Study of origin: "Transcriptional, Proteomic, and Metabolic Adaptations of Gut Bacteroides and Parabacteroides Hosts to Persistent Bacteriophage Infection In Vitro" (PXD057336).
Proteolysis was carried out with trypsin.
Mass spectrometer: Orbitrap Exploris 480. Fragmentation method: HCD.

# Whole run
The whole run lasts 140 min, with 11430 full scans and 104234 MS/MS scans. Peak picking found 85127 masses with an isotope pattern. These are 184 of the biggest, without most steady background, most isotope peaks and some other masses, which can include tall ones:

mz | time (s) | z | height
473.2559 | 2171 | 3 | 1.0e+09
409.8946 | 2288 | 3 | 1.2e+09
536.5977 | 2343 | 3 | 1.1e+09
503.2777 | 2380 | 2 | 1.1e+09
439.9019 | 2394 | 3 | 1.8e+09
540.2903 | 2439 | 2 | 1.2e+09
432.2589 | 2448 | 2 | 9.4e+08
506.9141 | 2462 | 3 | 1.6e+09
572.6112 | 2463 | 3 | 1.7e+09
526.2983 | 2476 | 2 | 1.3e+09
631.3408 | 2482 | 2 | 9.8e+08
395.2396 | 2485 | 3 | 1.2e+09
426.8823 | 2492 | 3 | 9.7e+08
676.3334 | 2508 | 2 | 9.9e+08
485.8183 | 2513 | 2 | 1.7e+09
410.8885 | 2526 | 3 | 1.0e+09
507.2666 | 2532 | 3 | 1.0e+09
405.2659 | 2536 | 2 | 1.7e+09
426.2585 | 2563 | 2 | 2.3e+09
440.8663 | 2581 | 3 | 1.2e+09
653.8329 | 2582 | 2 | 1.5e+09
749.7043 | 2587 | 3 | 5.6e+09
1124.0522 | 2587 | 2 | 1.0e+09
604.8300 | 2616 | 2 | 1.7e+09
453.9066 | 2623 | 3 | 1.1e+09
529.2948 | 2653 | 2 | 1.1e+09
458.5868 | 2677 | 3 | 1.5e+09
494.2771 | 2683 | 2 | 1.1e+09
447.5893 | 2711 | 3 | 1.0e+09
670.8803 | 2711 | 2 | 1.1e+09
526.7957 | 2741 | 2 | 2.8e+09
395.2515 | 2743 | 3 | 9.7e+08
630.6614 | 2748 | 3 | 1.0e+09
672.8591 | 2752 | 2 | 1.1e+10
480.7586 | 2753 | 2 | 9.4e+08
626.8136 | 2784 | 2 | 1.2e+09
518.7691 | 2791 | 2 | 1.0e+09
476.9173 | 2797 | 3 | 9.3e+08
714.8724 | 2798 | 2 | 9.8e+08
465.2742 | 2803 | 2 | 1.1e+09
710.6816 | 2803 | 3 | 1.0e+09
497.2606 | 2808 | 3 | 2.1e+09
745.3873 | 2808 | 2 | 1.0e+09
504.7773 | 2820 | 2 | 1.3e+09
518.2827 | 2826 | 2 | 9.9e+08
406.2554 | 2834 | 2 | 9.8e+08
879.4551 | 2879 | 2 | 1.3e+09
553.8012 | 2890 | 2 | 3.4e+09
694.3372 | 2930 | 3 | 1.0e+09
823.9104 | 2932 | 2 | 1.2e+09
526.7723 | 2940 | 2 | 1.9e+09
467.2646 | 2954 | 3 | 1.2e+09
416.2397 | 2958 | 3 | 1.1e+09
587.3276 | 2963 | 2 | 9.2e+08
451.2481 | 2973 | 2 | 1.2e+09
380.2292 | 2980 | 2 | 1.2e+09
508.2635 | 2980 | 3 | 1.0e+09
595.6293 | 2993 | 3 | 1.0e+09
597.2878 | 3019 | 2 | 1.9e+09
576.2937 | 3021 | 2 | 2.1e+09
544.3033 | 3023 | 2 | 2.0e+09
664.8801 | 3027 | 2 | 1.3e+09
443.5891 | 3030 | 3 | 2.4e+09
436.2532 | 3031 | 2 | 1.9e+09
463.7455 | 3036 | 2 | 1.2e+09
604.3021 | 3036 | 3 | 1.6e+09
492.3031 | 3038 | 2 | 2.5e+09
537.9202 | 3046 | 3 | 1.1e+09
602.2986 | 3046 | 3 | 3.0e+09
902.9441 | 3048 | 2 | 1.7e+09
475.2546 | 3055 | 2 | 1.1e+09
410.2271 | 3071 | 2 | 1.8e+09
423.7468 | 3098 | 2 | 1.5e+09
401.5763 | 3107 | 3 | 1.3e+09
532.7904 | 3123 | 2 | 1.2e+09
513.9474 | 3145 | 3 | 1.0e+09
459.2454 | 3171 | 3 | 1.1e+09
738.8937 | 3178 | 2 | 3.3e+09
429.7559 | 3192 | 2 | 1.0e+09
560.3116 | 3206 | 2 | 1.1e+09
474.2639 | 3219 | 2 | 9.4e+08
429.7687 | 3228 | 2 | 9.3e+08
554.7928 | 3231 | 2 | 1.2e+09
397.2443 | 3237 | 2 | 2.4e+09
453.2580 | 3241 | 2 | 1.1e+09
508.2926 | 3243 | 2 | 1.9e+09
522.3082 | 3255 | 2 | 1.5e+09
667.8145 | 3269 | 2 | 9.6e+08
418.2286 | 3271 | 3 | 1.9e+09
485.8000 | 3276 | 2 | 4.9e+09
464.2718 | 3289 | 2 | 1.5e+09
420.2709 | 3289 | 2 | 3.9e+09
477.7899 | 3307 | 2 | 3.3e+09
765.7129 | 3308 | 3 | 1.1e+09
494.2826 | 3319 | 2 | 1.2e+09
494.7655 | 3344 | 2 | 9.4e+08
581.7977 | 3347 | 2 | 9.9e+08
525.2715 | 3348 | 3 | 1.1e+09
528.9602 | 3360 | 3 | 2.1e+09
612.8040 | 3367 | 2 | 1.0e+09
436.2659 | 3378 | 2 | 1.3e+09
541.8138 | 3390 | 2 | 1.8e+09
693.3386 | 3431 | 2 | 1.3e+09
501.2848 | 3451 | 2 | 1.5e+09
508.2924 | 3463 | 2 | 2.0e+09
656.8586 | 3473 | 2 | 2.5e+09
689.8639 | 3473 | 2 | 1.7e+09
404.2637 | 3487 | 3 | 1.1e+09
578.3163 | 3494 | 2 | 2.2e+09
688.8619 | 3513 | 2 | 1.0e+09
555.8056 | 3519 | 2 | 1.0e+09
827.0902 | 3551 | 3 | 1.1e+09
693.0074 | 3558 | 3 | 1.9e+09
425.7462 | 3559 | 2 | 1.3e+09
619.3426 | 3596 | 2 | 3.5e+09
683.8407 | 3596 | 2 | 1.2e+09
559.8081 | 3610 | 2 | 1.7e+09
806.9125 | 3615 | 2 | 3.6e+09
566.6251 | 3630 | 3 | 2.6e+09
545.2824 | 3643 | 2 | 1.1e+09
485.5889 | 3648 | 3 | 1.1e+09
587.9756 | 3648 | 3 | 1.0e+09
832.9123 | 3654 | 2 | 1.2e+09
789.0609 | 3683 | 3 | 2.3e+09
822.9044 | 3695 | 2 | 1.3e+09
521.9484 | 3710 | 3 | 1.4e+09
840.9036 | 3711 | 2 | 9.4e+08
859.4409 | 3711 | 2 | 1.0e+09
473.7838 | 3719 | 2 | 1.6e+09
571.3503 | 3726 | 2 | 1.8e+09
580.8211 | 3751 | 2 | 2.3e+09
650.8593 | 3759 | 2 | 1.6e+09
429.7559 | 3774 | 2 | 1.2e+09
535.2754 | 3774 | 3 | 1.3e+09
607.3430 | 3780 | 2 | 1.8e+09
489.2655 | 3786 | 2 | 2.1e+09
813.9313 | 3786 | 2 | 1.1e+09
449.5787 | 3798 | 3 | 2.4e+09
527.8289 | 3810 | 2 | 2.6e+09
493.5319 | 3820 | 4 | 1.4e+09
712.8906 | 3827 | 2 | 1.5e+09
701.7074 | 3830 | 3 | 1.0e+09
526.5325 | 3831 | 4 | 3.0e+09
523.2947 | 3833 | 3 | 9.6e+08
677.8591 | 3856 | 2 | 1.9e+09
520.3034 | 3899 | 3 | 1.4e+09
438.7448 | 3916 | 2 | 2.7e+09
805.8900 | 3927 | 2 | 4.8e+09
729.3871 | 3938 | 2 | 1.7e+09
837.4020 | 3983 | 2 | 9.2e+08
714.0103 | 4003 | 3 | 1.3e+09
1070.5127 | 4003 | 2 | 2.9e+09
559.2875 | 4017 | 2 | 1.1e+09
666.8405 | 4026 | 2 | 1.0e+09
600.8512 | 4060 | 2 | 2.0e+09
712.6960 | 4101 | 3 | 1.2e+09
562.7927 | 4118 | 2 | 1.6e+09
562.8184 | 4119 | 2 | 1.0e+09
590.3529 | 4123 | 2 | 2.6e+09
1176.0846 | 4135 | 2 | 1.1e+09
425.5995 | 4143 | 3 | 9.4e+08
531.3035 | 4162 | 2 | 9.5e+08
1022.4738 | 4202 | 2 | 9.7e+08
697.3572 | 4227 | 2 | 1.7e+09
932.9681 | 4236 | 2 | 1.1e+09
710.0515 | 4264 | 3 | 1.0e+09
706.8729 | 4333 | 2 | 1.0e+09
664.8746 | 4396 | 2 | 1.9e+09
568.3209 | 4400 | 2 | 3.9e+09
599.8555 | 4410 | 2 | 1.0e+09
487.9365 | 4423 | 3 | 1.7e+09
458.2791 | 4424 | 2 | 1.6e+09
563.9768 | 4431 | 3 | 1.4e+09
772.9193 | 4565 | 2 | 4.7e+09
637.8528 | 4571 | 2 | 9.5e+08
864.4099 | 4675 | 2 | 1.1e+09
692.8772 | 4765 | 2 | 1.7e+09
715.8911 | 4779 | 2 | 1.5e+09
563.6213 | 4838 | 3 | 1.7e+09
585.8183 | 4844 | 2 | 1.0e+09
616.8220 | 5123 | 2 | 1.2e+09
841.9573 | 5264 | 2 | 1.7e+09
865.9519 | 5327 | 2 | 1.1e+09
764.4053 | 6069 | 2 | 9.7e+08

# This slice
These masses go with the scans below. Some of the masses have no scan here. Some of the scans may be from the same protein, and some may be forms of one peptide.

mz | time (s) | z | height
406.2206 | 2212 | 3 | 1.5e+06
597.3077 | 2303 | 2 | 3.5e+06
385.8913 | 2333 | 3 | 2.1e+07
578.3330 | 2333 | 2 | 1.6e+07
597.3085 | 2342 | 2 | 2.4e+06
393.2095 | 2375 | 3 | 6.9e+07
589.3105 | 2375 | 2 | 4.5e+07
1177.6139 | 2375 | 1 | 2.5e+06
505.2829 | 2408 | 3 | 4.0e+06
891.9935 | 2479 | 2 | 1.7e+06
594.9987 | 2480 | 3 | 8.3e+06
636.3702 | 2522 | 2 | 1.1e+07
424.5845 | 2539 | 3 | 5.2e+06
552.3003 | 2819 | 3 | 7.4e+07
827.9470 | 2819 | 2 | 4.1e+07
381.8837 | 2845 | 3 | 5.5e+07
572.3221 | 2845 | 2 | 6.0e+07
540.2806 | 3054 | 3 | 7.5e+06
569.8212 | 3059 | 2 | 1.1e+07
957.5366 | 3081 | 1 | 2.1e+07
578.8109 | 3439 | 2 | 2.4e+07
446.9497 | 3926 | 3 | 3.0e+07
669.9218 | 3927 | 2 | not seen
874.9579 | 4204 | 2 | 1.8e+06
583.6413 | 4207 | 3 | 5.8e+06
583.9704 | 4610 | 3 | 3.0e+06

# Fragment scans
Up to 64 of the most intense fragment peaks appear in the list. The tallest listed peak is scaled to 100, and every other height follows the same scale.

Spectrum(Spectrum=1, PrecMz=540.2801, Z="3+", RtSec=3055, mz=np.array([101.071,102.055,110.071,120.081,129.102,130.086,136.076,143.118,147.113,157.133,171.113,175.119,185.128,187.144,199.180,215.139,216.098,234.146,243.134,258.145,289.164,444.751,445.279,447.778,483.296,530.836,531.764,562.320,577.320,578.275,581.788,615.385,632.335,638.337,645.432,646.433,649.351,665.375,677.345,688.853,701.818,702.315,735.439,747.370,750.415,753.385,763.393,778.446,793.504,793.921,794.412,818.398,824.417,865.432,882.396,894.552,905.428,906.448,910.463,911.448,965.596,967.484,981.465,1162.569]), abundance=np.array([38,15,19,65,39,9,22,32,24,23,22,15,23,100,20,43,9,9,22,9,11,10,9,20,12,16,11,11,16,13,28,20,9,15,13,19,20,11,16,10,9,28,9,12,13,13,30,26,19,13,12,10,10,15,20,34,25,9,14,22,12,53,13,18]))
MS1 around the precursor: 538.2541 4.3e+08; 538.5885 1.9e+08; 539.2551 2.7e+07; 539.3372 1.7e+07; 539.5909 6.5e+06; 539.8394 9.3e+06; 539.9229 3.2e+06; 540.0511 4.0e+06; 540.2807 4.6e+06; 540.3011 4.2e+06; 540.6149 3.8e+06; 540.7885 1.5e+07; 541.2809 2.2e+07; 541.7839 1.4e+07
Candidate peptides:
1) LETISGLSADEAKER	99%
Assignments:
mz,ion
102.06,immonium E
175.12,y1
215.14,a2
243.13,b2
581.79,y11 2+
632.34,y5
638.34,y12 2+
688.85,y13 2+
818.40,y7
905.43,y8
1162.57,y11
Probably co-isolated: IGFNSSAGISK [z=2] - y1 147.11, b2 171.11, y2 234.15, y6 562.32, y7 649.35, y8 763.39, y9 910.46, y10 967.48

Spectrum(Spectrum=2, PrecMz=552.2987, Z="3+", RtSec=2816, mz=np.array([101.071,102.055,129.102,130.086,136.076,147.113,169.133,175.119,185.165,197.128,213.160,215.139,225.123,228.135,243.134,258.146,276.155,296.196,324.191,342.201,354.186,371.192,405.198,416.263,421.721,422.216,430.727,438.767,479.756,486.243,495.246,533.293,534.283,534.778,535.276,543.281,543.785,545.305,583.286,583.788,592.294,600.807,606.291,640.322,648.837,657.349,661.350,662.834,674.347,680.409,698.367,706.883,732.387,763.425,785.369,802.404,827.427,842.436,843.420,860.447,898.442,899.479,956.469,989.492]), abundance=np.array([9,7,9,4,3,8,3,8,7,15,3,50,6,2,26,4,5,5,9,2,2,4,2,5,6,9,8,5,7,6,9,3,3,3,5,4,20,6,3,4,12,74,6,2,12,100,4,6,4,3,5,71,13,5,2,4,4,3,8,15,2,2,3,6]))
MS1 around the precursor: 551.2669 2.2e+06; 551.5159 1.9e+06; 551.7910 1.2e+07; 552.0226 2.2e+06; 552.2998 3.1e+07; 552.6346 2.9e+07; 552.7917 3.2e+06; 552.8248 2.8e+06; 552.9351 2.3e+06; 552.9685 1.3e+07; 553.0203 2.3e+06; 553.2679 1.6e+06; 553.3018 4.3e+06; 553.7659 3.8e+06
Candidate peptides:
1) ELVLNQRQEEIQR	99%
Assignments:
mz,ion
101.07,immonium Q
102.06,a1
175.12,y1
185.17,int(LV-CO)
213.16,int(LV)
215.14,a2
225.12,b2-H2O
228.14,int(LN)
243.13,b2
324.19,b3-H2O
342.20,b3
371.19,int(EIQ)
416.26,y3
479.76,y7 2+
534.78,y8-H2O 2+
535.28,y8-NH3 2+
543.79,y8 2+
545.31,y4
592.29,y9-NH3 2+
600.81,y9 2+
648.84,y10-NH3 2+
657.35,y10 2+
674.35,y5
698.37,y11-NH3 2+
706.88,y11 2+
763.43,y12 2+
802.40,y6

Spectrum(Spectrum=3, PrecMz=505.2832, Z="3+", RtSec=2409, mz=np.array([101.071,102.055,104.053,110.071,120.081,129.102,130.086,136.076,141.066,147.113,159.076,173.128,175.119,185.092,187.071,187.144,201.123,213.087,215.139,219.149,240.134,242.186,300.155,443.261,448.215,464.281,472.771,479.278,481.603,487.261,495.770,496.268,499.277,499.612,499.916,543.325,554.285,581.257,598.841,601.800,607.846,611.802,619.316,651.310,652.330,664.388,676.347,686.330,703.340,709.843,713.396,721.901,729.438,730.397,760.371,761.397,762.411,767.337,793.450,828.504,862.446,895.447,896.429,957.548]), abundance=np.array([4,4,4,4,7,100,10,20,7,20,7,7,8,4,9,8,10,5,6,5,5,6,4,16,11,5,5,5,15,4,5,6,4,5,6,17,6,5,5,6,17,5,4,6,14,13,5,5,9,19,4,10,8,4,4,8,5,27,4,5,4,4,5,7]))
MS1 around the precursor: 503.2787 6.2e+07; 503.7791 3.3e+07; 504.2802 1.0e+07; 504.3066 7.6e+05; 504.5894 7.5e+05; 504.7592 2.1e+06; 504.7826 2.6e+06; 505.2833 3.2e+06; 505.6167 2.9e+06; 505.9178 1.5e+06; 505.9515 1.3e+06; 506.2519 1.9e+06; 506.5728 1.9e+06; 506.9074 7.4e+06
Candidate peptides:
1) ADLEKEVALRNQK	50%
2) ADLEKEVAIRNQK	50%
The I/L forms fit the peaks equally well.
Assignments (top candidate):
mz,ion
101.07,immonium Q
102.06,immonium E
129.10,y1-H2O
130.09,y1-NH3
147.11,y1
159.08,a2
187.07,b2
300.16,b3
443.26,y11 3+
479.28,y8 2+
481.60,y12 3+
499.28,parent-H2O 3+
499.61,parent-NH3 3+
543.33,y9 2+
598.84,y10-H2O 2+
607.85,y10 2+
664.39,y11 2+
686.33,b6
721.90,y12 2+
729.44,y6
828.50,y7
957.55,y8

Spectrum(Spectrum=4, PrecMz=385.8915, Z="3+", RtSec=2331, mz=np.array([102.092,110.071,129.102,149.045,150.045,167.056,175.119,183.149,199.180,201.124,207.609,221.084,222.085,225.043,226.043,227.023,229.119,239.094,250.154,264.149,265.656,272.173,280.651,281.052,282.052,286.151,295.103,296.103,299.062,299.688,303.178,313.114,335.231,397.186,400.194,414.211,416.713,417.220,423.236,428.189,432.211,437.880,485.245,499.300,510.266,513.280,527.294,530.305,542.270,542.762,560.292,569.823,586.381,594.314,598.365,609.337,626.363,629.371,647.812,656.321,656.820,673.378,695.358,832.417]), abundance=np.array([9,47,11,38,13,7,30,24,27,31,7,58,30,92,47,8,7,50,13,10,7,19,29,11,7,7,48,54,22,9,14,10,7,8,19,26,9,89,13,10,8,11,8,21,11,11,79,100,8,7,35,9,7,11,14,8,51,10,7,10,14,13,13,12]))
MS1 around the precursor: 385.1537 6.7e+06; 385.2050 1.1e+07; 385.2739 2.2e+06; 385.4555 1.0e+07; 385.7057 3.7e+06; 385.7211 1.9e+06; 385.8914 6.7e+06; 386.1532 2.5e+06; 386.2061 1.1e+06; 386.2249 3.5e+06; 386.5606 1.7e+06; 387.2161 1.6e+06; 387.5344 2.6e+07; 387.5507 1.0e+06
Candidate peptides:
1) QRELVLNQR	99%
Assignments:
mz,ion
175.12,y1
207.61,b3 2+
264.15,b4 2+
265.66,y4 2+
286.15,y2-NH3
303.18,y2
397.19,b3-NH3
400.19,y3-NH3
414.21,b3
417.22,y3
499.30,a4
510.27,b4-NH3
513.28,y4-NH3
527.29,b4
530.31,y4
598.37,a5
609.34,b5-NH3
626.36,b5
629.37,y5

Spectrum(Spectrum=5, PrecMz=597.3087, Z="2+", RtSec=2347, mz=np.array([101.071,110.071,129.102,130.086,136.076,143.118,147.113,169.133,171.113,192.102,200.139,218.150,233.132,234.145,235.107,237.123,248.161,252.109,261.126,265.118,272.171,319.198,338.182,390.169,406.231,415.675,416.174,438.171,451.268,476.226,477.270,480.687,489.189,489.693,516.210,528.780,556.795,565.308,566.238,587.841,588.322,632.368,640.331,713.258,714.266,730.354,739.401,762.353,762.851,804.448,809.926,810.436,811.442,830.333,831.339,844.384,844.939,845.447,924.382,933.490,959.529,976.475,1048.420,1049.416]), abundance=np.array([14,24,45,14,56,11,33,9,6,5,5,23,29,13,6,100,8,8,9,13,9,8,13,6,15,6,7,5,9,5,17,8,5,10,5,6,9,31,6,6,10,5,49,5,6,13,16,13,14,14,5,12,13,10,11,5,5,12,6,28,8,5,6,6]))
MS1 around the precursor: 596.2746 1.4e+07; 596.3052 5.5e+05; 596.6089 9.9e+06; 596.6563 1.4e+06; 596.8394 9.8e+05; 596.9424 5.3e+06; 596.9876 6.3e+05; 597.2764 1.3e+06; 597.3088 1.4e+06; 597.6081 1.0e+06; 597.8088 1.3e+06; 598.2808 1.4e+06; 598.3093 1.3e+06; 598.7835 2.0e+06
Candidate peptides:
1) M(ox)IESLKEEAK	99%
Assignments:
mz,ion
129.10,y1-H2O
130.09,y1-NH3
147.11,y1
200.14,y2-H2O
218.15,y2
233.13,a2
261.13,b2
390.17,b3
565.31,parent-CH4SO 2+
804.45,y7
933.49,y8
976.48,b8
Probably co-isolated: TYGGHGEQM(ox)AVYASTAK [z=3] - b2 265.12, y3 319.20, y4 406.23, y5 477.27, y6 640.33, y7 739.40, y8 810.44, b10 1048.42

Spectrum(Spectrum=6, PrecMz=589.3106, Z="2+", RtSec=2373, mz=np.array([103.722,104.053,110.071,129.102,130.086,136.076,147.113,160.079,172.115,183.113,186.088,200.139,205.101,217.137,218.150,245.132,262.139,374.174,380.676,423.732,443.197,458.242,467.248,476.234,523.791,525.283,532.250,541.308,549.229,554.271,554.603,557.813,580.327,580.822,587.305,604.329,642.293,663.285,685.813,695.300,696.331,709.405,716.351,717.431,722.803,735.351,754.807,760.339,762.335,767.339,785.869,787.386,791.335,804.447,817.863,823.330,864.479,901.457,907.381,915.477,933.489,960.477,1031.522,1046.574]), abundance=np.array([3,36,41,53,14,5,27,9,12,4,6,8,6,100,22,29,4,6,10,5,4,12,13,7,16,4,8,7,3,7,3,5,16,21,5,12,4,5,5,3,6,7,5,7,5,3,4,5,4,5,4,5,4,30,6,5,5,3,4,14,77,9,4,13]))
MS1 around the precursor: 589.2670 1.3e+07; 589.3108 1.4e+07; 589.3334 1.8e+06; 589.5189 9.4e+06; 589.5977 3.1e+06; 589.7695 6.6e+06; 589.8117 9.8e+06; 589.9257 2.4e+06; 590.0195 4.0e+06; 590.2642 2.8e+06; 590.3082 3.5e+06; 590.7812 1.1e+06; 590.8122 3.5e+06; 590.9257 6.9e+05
Compared with scan 5, this peptide measures about 16.00 Da lighter. Recurring here: scan 5's y1, y2, y7 and y8. Moved by the same mass: that scan's b2 to 245.13, b3 to 374.17, b8 to 960.48.
Candidate peptides:
1) MIESLKEEAK	99%
Assignments:
mz,ion
104.05,immonium M
129.10,y1-H2O
130.09,y1-NH3
147.11,y1
200.14,y2-H2O
217.14,a2
218.15,y2
245.13,b2
374.17,b3
443.20,b4-H2O
458.24,y8-H2O 2+
467.25,y8 2+
476.23,y4
523.79,y9 2+
587.31,y5-NH3
604.33,y5
804.45,y7
915.48,y8-H2O
933.49,y8
960.48,b8
1046.57,y9

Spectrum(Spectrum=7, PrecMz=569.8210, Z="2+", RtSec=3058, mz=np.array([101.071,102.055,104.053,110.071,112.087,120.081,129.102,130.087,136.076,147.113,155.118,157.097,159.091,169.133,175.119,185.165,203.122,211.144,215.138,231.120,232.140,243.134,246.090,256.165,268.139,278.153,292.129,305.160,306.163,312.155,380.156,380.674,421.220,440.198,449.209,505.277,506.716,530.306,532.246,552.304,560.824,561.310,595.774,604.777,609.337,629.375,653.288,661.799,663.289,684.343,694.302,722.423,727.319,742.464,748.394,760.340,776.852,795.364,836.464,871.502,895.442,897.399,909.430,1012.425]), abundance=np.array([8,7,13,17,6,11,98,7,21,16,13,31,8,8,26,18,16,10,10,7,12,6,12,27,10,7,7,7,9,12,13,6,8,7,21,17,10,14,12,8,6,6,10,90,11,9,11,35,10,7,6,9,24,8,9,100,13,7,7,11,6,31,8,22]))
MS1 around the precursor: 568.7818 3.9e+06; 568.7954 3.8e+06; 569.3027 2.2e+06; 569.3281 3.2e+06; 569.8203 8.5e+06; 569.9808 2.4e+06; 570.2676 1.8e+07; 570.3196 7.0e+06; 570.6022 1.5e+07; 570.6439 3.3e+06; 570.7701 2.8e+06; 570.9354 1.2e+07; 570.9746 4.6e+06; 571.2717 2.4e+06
Relative to scan 4, this peptide measures about 17.03 Da lighter. Recurring here: that scan's y1, y4 and y5. Moved by the same mass: that scan's b5 to 609.34.
Candidate peptides:
1) (pyro)-QRELVLNQR	90%
Assignments:
mz,ion
101.07,immonium Q
102.06,immonium E
112.09,immonium R-NH3
175.12,y1
268.14,b2
380.16,b3-NH3
530.31,y4
561.31,parent-NH3 2+
609.34,b5
629.38,y5
722.42,b6
742.46,y6
836.46,b7
871.50,y7
Probably co-isolated: GVVMNPVDHPMGGGEGR [z=3] - b2 157.10, y2 232.14, b3 256.17, y6 532.25, y7 663.29, y8 760.34, y9 897.40, y10 1012.43

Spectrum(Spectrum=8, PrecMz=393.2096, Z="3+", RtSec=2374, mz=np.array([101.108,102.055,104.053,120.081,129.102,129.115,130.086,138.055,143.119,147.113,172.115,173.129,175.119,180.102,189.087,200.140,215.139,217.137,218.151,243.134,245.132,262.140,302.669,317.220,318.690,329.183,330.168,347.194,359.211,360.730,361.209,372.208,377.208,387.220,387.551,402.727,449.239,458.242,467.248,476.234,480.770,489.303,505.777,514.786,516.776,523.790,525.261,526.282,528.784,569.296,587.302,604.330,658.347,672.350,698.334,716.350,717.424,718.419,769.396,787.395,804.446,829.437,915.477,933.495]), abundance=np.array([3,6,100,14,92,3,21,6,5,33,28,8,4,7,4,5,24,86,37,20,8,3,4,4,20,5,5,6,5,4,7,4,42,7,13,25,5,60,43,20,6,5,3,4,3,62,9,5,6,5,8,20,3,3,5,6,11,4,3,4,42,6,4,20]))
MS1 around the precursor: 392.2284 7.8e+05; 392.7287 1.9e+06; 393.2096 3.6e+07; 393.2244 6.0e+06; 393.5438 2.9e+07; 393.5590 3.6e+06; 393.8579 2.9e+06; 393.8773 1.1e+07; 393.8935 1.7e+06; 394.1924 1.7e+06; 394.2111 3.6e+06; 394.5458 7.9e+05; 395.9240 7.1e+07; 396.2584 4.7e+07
The same neutral mass as scan 6, in a different charge state and at about the same time. Shared peaks include that scan's y1, y2, y4, y5, y7, y8, y8 2+ and y9 2+.
Candidate peptides:
1) MIESLKEEAK	99%
Assignments:
mz,ion
101.11,immonium K
102.06,immonium E
104.05,immonium M
129.10,y1-H2O
130.09,y1-NH3
147.11,y1
200.14,y2-H2O
215.14,int(IE-CO)
217.14,a2
218.15,y2
243.13,int(IE)
245.13,b2
302.67,y5 2+
329.18,y3-H2O
330.17,y3-NH3
347.19,y3
359.21,y6 2+
402.73,y7 2+
458.24,y8-H2O 2+
467.25,y8 2+
476.23,y4
514.79,y9-H2O 2+
523.79,y9 2+
587.30,y5-NH3
604.33,y5
804.45,y7
915.48,y8-H2O
933.50,y8

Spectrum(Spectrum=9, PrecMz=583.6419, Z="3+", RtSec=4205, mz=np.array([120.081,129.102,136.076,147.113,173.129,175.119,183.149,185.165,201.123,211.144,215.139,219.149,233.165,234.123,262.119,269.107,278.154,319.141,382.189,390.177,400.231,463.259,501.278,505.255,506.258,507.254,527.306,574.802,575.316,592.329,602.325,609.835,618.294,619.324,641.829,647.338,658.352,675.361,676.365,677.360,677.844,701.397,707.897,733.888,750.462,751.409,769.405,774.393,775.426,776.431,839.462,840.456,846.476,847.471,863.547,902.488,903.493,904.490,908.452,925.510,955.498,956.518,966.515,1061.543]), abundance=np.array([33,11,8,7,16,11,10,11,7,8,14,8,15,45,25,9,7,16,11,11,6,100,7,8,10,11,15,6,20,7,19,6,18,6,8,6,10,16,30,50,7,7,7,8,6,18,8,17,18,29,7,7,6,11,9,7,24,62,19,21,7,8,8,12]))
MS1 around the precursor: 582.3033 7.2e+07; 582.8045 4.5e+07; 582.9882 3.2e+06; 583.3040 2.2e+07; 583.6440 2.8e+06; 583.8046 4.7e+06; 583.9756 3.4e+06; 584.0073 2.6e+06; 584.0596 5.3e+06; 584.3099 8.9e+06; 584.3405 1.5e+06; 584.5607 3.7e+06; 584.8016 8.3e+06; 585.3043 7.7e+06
Candidate peptides:
1) MHIPIIGNGDVTTPQR	90%
Assignments:
mz,ion
175.12,y1
269.11,b2
382.19,b3
400.23,y3
501.28,y4
592.33,b5
602.33,y5
701.40,y6
Probably co-isolated: NFGAVGIGLC(cam)R [z=2] - b2 262.12, b3 319.14, b4 390.18, y4 505.26, y6 675.36, y9 902.49

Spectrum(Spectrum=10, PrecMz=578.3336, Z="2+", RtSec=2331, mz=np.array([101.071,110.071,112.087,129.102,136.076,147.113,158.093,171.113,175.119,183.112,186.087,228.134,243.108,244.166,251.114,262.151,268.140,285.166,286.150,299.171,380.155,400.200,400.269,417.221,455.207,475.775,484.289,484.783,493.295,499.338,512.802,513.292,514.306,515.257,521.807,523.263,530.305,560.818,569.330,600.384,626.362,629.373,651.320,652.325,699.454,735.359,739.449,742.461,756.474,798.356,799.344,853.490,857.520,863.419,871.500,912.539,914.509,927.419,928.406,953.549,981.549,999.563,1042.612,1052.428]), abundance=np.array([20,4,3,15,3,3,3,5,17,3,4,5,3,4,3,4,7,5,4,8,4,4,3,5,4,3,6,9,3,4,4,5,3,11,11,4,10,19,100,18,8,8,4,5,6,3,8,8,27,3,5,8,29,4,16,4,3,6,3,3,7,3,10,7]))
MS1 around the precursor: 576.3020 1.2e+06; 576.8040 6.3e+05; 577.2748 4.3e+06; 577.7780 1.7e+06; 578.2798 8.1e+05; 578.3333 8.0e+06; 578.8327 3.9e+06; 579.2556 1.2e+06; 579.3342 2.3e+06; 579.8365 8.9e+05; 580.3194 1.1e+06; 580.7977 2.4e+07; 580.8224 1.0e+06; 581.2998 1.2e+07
Same neutral mass as scan 4, in a different charge state and at about the same time. Shared peaks include scan 4's b5, y1, y3, y4 and y5.
Candidate peptides:
1) QRELVLNQR	99%
Assignments:
mz,ion
101.07,a1
112.09,immonium R-NH3
158.09,y1-NH3
175.12,y1
228.13,int(LN)
243.11,int(NQ)
268.14,b2-NH3
285.17,b2
286.15,y2-NH3
417.22,y3
514.31,y8 2+
530.31,y4
569.33,parent-H2O 2+
626.36,b5
629.37,y5
739.45,b6
742.46,y6
853.49,b7
871.50,y7
953.55,a8
981.55,b8

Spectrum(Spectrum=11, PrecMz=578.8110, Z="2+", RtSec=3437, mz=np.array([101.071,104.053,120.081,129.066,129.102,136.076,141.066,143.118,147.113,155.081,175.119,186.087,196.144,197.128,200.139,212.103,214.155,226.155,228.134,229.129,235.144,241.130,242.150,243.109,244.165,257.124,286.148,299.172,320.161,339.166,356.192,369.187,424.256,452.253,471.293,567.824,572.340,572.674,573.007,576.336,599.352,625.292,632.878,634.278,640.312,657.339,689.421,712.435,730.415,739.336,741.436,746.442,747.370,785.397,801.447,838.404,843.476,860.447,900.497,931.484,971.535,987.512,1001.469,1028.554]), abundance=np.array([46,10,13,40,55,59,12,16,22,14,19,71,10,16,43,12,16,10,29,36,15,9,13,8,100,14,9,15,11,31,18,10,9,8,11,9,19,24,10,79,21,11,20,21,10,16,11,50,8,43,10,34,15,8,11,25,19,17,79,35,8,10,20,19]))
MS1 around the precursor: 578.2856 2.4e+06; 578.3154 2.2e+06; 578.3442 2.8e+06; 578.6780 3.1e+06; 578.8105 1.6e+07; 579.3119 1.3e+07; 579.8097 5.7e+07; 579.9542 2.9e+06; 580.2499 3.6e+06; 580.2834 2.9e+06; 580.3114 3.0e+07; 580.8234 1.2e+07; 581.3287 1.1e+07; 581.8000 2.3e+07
Candidate peptides:
1) GAGAGMLQNIPK	99%
Assignments:
mz,ion
101.07,a2
104.05,immonium M
129.07,b2
129.10,y1-H2O
147.11,y1
186.09,b3
226.16,y2-H2O
229.13,a4
244.17,y2
257.12,b4
356.19,int(LQN)
471.29,y4
599.35,y5
712.44,y6
843.48,y7
900.50,y8
971.54,y9
1028.55,y10
Probably co-isolated: NIALLGNDGSGK [z=2] - b2 228.13, b3 299.17, y7 634.28, y9 860.45, y10 931.48

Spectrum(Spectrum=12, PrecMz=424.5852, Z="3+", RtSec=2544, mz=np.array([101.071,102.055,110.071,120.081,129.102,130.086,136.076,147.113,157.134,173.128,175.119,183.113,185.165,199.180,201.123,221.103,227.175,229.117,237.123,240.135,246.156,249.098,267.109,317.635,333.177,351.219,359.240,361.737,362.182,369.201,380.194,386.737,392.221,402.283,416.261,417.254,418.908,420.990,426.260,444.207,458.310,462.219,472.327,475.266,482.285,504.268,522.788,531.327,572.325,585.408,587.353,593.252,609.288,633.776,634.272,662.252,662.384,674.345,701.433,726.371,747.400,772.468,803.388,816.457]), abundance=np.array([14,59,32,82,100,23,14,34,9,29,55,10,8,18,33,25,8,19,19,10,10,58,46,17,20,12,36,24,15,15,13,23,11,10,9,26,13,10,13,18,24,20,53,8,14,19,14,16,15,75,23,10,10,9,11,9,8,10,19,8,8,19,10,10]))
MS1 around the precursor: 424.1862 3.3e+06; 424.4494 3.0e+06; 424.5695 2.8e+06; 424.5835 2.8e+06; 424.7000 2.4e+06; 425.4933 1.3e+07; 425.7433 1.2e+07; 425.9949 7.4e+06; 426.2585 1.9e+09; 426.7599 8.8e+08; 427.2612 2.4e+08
Candidate peptides:
1) KADLEKEVALR	45%
2) KADLEKEVAIR	45%
The I/L forms fit the peaks equally well.
Assignments (top candidate):
mz,ion
102.06,immonium E
175.12,y1
183.11,b2-NH3
359.24,y3
418.91,parent-NH3 3+
458.31,y4
572.33,y10 2+
587.35,y5

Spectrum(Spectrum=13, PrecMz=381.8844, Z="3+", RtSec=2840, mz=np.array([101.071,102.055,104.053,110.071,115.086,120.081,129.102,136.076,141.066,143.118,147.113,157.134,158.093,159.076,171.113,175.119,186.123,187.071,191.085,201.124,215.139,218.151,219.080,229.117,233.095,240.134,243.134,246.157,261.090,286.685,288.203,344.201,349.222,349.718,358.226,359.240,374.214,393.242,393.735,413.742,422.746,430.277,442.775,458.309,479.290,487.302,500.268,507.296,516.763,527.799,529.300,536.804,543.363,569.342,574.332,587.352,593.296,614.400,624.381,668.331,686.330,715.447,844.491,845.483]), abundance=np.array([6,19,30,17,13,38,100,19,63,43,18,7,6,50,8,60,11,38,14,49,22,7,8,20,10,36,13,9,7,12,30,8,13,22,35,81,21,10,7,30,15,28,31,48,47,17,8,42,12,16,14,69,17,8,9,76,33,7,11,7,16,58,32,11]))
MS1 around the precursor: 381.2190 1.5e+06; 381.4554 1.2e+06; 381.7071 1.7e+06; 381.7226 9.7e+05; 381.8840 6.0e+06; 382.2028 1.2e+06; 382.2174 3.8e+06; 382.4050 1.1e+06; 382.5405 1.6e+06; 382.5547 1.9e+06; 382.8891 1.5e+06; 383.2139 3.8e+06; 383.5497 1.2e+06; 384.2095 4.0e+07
Candidate peptides:
1) ADLEKEVALR	50%
2) ADLEKEVAIR	50%
The I/L forms fit the peaks equally well.
Assignments (top candidate):
mz,ion
102.06,immonium E
143.12,int(VA-CO)
158.09,y1-NH3
159.08,a2
171.11,int(VA)
175.12,y1
187.07,b2
201.12,int(DL-CO)
215.14,int(LE-CO)
229.12,int(DL)
243.13,int(LE)
288.20,y2
349.22,y6-H2O 2+
358.23,y6 2+
359.24,y3
413.74,y7-H2O 2+
422.75,y7 2+
458.31,y4
479.29,y8 2+
500.27,int(LEKE)
527.80,y9-H2O 2+
536.80,y9 2+
569.34,y5-H2O
587.35,y5
668.33,b6-H2O
686.33,b6
715.45,y6
844.49,y7

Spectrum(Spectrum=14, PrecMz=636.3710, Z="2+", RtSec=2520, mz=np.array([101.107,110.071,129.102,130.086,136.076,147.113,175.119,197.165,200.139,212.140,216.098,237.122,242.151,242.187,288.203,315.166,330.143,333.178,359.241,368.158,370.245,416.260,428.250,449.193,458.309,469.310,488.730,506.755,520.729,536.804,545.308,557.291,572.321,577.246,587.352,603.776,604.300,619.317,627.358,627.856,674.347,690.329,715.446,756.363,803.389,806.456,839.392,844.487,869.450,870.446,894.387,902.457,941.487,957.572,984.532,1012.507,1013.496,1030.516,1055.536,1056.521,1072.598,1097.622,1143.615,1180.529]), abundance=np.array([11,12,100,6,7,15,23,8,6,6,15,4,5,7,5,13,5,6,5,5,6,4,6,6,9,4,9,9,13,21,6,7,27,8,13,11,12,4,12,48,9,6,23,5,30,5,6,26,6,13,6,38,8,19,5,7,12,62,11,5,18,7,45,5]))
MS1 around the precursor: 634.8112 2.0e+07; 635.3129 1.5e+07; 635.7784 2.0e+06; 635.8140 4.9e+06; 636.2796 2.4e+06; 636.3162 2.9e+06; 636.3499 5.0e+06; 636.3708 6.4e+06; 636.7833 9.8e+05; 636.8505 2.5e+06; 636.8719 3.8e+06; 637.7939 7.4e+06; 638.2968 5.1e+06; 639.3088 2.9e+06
Candidate peptides:
1) KADLEKEVALR	50%
2) KADLEKEVAIR	50%
The I/L forms fit the peaks equally well.
Assignments (top candidate):
mz,ion
101.11,a1
175.12,y1
200.14,b2
288.20,y2
315.17,b3
359.24,y3
428.25,b4
458.31,y4
536.80,y9 2+
557.29,b5
572.32,y10 2+
587.35,y5
627.36,parent-H2O 2+
627.86,parent-NH3 2+
715.45,y6
844.49,y7
957.57,y8
984.53,b9
1072.60,y9
1097.62,b10
Probably co-isolated: KIQVEEEQLR [z=2] - b2 242.19, b3 370.25, y3 416.26, b4 469.31, y4 545.31, y5 674.35, y6 803.39, y7 902.46, y8 1030.52

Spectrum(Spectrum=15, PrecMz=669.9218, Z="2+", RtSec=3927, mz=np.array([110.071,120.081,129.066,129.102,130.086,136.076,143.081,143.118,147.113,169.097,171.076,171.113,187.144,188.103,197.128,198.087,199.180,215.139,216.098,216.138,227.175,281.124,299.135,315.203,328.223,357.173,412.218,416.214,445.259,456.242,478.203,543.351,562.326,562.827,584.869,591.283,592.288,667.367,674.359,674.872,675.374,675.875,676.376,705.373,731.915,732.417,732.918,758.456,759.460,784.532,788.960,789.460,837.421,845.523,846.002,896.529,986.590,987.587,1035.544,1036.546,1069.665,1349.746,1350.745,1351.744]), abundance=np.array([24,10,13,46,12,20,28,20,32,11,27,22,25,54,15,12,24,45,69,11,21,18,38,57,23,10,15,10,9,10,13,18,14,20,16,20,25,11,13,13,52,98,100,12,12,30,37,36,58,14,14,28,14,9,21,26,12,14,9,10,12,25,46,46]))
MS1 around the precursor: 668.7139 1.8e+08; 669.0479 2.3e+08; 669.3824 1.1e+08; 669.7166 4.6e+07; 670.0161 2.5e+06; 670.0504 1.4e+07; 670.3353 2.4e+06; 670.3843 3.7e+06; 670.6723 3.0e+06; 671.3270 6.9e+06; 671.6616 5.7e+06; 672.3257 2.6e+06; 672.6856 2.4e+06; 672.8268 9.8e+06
Candidate peptides:
1) AVVDAVKIPVTVK	90%
Assignments:
mz,ion
129.10,y1-H2O
130.09,y1-NH3
143.12,a2
147.11,y1
171.11,b2
456.24,b5
543.35,y5
584.87,y11 2+
784.53,y7
1069.67,y10

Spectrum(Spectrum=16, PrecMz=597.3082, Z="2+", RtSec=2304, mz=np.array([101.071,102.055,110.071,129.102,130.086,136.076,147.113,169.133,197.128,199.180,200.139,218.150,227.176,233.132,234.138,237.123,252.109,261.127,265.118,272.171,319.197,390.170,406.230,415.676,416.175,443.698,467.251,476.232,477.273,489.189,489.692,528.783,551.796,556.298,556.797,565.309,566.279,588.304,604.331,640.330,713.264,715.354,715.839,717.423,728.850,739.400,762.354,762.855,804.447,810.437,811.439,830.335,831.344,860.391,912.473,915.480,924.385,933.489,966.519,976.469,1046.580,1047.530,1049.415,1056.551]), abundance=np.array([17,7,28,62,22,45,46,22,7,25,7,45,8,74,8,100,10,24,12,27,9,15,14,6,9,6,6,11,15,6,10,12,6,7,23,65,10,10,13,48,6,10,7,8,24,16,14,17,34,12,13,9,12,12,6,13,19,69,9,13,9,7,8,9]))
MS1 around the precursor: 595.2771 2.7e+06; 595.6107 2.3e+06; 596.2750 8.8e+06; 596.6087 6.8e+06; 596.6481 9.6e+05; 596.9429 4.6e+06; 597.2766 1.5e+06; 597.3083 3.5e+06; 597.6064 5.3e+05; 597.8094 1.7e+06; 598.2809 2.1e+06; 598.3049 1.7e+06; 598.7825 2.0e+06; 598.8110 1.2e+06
The same precursor as scan 5. Shared peaks include scan 5's b2, b3, b8, y1, y2, y7 and y8.
Candidate peptides:
1) M(ox)IESLKEEAK	99%
Assignments:
mz,ion
102.06,immonium E
129.10,y1-H2O
130.09,y1-NH3
147.11,y1
197.13,b2-CH4SO
200.14,y2-H2O
218.15,y2
233.13,a2
261.13,b2
390.17,b3
467.25,y8 2+
476.23,y4
565.31,parent-CH4SO 2+
588.30,parent-H2O 2+
604.33,y5
717.42,y6
804.45,y7
912.47,b8-CH4SO
915.48,y8-H2O
933.49,y8
976.47,b8
1046.58,y9
Probably co-isolated: TYGGHGEQM(ox)AVYASTAK [z=3] - b2 265.12, y3 319.20, y4 406.23, y6 640.33, y7 739.40, y8 810.44

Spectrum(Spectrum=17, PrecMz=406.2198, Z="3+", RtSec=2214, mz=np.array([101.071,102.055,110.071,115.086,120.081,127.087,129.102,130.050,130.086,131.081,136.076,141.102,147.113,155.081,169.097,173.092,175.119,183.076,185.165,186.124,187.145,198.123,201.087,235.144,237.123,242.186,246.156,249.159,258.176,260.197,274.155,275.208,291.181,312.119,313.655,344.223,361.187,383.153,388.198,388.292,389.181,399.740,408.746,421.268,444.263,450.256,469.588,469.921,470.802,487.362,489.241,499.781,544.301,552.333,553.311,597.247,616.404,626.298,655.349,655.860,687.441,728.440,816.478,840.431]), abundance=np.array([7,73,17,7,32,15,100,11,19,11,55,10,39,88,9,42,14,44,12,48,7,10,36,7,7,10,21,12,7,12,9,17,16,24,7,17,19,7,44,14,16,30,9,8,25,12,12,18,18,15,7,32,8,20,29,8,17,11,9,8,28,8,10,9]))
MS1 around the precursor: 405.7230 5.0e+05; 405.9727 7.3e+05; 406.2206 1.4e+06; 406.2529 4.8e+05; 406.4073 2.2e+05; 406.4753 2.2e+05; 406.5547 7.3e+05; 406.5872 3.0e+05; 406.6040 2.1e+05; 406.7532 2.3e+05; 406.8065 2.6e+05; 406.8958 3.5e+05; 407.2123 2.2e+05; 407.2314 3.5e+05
Candidate peptides:
1) EAEAEAEVIKK	99%
Assignments:
mz,ion
102.06,a1
129.10,y1-H2O
130.09,y1-NH3
147.11,y1
173.09,a2
183.08,b2-H2O
201.09,b2
275.21,y2
312.12,b3-H2O
344.22,y6 2+
383.15,b4-H2O
388.29,y3
399.74,y7-H2O 2+
408.75,y7 2+
444.26,y8 2+
487.36,y4
499.78,y9-H2O 2+
544.30,y10 2+
616.40,y5
687.44,y6
816.48,y7

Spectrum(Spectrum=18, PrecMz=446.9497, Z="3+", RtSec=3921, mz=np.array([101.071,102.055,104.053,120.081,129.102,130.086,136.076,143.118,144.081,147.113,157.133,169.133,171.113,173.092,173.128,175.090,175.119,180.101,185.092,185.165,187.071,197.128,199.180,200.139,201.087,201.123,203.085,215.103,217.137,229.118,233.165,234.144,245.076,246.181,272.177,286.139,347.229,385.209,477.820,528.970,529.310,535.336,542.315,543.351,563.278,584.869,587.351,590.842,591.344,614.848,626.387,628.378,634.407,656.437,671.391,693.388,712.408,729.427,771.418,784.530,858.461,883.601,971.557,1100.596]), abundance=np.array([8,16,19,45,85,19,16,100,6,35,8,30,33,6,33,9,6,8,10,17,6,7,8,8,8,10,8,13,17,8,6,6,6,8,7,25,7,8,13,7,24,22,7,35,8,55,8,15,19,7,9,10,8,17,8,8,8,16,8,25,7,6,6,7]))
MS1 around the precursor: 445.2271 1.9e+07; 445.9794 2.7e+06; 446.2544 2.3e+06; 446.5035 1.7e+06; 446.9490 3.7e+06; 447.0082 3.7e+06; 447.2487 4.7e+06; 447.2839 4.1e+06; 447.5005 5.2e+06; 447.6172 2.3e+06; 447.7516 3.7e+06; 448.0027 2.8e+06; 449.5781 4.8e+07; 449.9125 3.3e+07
Same neutral mass as scan 15, in a different charge state and at about the same time. Recurring here: that scan's b2, y1, y5, y7 and y11 2+.
Candidate peptides:
1) AVVDAVKIPVTVK	99%
Assignments:
mz,ion
129.10,y1-H2O
130.09,y1-NH3
143.12,a2
147.11,y1
171.11,b2
246.18,y2
272.18,y5 2+
286.14,int(VDA)
347.23,y3
385.21,b4
477.82,y9 2+
535.34,y10 2+
543.35,y5
584.87,y11 2+
634.41,y12 2+
656.44,y6
784.53,y7
883.60,y8

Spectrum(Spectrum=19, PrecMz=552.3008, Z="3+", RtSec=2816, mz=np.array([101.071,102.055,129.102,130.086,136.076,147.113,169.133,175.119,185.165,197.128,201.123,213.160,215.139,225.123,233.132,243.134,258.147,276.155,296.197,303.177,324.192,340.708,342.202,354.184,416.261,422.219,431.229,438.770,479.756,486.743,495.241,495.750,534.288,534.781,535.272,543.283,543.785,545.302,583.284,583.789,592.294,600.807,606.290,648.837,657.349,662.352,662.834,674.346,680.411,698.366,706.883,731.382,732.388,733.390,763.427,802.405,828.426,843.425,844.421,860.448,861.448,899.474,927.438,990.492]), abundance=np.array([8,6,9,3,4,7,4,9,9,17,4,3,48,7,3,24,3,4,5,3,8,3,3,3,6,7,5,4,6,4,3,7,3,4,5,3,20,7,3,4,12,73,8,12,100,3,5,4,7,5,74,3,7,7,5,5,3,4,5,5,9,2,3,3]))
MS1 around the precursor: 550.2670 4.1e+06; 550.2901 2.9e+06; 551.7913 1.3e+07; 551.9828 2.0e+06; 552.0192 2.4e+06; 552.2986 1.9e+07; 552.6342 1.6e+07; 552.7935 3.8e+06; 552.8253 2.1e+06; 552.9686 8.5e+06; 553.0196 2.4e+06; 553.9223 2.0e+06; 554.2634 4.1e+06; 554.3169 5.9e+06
The same precursor as scan 2 and at about the same time. The peaks in common include scan 2's y5, y6, y7 2+, y8 2+, y9 2+, y10 2+, y11 2+ and y12 2+.
Candidate peptides:
1) ELVLNQRQEEIQR	99%
Assignments:
mz,ion
101.07,immonium Q
102.06,a1
175.12,y1
185.17,int(LV-CO)
213.16,int(LV)
215.14,a2
225.12,b2-H2O
243.13,b2
303.18,y2
324.19,b3-H2O
342.20,b3
416.26,y3
479.76,y7 2+
534.78,y8-H2O 2+
535.27,y8-NH3 2+
543.79,y8 2+
545.30,y4
592.29,y9-NH3 2+
600.81,y9 2+
648.84,y10-NH3 2+
657.35,y10 2+
674.35,y5
698.37,y11-NH3 2+
706.88,y11 2+
763.43,y12 2+
802.41,y6

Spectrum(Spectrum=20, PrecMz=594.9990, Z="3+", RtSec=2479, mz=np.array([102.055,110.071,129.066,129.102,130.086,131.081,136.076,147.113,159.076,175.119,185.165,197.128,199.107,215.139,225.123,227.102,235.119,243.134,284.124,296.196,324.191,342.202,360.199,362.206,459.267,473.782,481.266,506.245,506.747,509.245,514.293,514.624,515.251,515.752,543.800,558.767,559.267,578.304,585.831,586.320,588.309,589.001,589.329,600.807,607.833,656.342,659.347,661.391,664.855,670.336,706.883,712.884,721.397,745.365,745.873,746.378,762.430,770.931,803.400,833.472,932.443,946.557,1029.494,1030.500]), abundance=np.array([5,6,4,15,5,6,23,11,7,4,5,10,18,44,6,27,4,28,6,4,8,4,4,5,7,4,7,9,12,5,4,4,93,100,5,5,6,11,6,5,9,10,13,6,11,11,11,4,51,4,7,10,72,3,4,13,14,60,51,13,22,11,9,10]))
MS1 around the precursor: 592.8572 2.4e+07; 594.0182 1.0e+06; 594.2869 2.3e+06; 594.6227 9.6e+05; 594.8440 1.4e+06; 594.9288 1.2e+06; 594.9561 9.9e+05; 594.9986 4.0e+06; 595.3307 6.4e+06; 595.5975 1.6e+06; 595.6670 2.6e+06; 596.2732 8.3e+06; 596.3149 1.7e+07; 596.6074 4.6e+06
Relative to scan 19, this peptide measures about 128.09 Da heavier. Shared peaks include scan 19's b2 and b3. Shifted by that mass, divided by the ion's charge: that scan's y7 2+ to 543.80 (y8 2+ here), y8 2+ to 607.83 (y9 2+ here), y9 2+ to 664.86 (y10 2+ here), y10 2+ to 721.40 (y11 2+ here), y11 2+ to 770.93 (y12 2+ here).
Candidate peptides:
1) ELVLNQRQEEIQRK	90%
Assignments:
mz,ion
102.06,a1
129.10,y1-H2O
130.09,y1-NH3
147.11,y1
215.14,a2
225.12,b2-H2O
243.13,b2
324.19,b3-H2O
342.20,b3
481.27,y11 3+
514.29,y12 3+
514.62,y12 3+ iso1
543.80,y8 2+
589.33,parent-NH3 3+
607.83,y9 2+
656.34,y10-NH3 2+
664.86,y10 2+
712.88,y11-NH3 2+
721.40,y11 2+
770.93,y12 2+

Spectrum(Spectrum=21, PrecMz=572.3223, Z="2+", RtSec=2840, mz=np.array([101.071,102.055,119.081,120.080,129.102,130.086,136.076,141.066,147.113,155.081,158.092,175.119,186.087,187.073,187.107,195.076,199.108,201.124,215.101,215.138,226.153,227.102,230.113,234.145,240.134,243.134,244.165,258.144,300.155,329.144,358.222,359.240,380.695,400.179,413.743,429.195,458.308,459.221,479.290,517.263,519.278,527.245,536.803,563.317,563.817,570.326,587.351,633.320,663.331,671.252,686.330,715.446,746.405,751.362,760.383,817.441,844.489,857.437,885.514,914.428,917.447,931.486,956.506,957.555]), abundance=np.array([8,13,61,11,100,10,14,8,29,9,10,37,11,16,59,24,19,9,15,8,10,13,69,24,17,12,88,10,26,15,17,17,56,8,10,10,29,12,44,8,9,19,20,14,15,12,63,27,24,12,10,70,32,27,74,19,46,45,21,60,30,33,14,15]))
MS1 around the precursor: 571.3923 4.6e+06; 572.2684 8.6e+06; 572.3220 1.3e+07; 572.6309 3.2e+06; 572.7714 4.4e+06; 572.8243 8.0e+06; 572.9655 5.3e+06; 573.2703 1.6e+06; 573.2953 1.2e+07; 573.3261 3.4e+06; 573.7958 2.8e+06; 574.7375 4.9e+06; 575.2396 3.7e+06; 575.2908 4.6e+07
Candidate peptides:
1) ADLEKEVALR	50%
2) ADLEKEVAIR	50%
The I/L forms fit the peaks equally well.
Assignments (top candidate):
mz,ion
102.06,immonium E
158.09,y1-NH3
175.12,y1
187.07,b2
300.16,b3
358.22,y6 2+
359.24,y3
413.74,y7-H2O 2+
429.20,b4
458.31,y4
479.29,y8 2+
536.80,y9 2+
563.32,parent-H2O 2+
563.82,parent-H2O 2+ iso1
570.33,y5-NH3
587.35,y5
686.33,b6
715.45,y6
844.49,y7
Probably co-isolated: DVNALNGESVK [z=2] - y1 147.11, b2 215.10, b3 329.14, b4 400.18, y5 519.28, y6 633.32, y7 746.41, y8 817.44, y9 931.49

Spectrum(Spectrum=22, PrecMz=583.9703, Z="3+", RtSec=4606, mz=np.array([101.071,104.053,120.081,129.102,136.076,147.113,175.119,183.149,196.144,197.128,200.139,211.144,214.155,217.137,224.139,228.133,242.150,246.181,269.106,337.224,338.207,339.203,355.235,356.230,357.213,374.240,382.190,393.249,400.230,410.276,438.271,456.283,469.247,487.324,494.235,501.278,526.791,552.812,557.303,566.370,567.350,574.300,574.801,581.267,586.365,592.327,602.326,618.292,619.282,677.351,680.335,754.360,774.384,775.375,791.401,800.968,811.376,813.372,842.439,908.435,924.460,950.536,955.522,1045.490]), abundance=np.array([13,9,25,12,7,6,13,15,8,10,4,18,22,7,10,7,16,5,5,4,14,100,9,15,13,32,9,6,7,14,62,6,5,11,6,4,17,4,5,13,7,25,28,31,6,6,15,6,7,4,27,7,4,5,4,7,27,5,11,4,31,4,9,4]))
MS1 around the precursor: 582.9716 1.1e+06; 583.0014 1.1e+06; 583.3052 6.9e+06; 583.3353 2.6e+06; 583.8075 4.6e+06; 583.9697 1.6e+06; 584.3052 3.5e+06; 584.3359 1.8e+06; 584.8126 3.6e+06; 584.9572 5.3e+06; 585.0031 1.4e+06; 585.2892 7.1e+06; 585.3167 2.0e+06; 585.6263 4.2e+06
Against scan 9, this peptide measures about 0.99 Da heavier. Shared peaks include that scan's b2, b3, b5, y1, y3, y4 and y5.
Candidate peptides:
1) MHIPIIGN(deam)GDVTTPQR	85%
Assignments:
mz,ion
101.07,immonium Q
104.05,immonium M
175.12,y1
269.11,b2
382.19,b3
400.23,y3
501.28,y4
592.33,b5
602.33,y5
1045.49,y10

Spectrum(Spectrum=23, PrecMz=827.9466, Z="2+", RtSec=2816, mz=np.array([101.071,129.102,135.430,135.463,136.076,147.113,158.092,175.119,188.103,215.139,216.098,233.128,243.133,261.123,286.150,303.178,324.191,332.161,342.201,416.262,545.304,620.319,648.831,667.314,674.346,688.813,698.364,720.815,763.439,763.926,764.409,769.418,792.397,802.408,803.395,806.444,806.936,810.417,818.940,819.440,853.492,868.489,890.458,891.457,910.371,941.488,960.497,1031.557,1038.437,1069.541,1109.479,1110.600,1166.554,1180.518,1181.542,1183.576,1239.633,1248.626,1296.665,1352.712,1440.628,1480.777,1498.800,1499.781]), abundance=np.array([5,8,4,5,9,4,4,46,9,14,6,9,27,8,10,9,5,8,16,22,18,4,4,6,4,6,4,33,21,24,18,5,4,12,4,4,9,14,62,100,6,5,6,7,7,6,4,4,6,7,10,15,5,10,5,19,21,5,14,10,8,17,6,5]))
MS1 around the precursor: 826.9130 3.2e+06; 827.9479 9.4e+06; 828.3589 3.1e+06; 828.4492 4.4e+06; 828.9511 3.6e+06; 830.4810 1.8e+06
The same neutral mass as scan 19, in a different charge state and at about the same time. Shared peaks include scan 19's b2, b3, y1, y2, y3, y4, y5 and y6.
Candidate peptides:
1) ELVLNQRQEEIQR	99%
Assignments:
mz,ion
101.07,immonium Q
158.09,y1-NH3
175.12,y1
215.14,a2
243.13,b2
286.15,y2-NH3
303.18,y2
324.19,b3-H2O
342.20,b3
416.26,y3
545.30,y4
620.32,b10 2+
648.83,y10-NH3 2+
674.35,y5
698.36,y11-NH3 2+
802.41,y6
818.94,parent-H2O 2+
819.44,parent-NH3 2+
853.49,b7
941.49,y7-NH3
1069.54,y8-NH3
1110.60,b9
1183.58,y9-NH3
1239.63,b10
1296.67,y10-NH3
1352.71,b11
1480.78,b12

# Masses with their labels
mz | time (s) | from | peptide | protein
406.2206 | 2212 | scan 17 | EAEAEAEVIKK | rny
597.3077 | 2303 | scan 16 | M(ox)IESLKEEAK | rny
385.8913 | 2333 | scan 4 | QRELVLNQR | rny
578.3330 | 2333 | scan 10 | QRELVLNQR | rny
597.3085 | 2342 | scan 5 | M(ox)IESLKEEAK | rny
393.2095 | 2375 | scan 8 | MIESLKEEAK | rny
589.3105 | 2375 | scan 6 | MIESLKEEAK | rny
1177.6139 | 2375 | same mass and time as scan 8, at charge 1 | MIESLKEEAK | rny
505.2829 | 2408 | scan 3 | ADLEKEVALRNQK (I or L uncertain) | rny
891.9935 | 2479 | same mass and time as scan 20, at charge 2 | ELVLNQRQEEIQRK | rny
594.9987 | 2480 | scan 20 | ELVLNQRQEEIQRK | rny
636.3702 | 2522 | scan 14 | KADLEKEVALR (I or L uncertain) | rny
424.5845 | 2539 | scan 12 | KADLEKEVALR (I or L uncertain) | rny
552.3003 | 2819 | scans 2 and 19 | ELVLNQRQEEIQR | rny
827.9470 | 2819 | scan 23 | ELVLNQRQEEIQR | rny
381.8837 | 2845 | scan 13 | ADLEKEVALR (I or L uncertain) | rny
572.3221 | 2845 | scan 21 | ADLEKEVALR (I or L uncertain) | rny
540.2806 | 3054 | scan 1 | LETISGLSADEAKER | rny
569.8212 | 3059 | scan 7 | (pyro)-QRELVLNQR | rny
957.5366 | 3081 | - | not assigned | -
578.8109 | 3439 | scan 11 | GAGAGMLQNIPK | tRNA-dihydrouridine synthase (A0A412YBQ1)
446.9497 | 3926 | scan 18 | AVVDAVKIPVTVK | tRNA-dihydrouridine synthase (A0A412YBQ1)
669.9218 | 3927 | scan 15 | AVVDAVKIPVTVK | tRNA-dihydrouridine synthase (A0A412YBQ1)
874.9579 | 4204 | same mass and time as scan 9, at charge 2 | MHIPIIGNGDVTTPQR | tRNA-dihydrouridine synthase (A0A412YBQ1)
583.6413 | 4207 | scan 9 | MHIPIIGNGDVTTPQR | tRNA-dihydrouridine synthase (A0A412YBQ1)
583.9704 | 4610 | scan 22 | MHIPIIGN(deam)GDVTTPQR | tRNA-dihydrouridine synthase (A0A412YBQ1)

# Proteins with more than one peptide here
- Scans 1, 2, 3, 4, 5, 6, 7, 8, 10, 12, 13, 14, 16, 17, 19, 20, 21 and 23: 9 peptides of Ribonuclease Y (rny, A0A139KXS6, Bacteroides intestinalis). These scans cover residues 64-74, 88-101, 111-126 and 162-186 of its 538 residues.
- Scans 9, 11, 15, 18 and 22: 3 peptides of tRNA-dihydrouridine synthase (DWW10_09475, A0A412YBQ1, Bacteroides intestinalis). These scans cover residues 110-121, 128-140 and 196-211 of its 326 residues.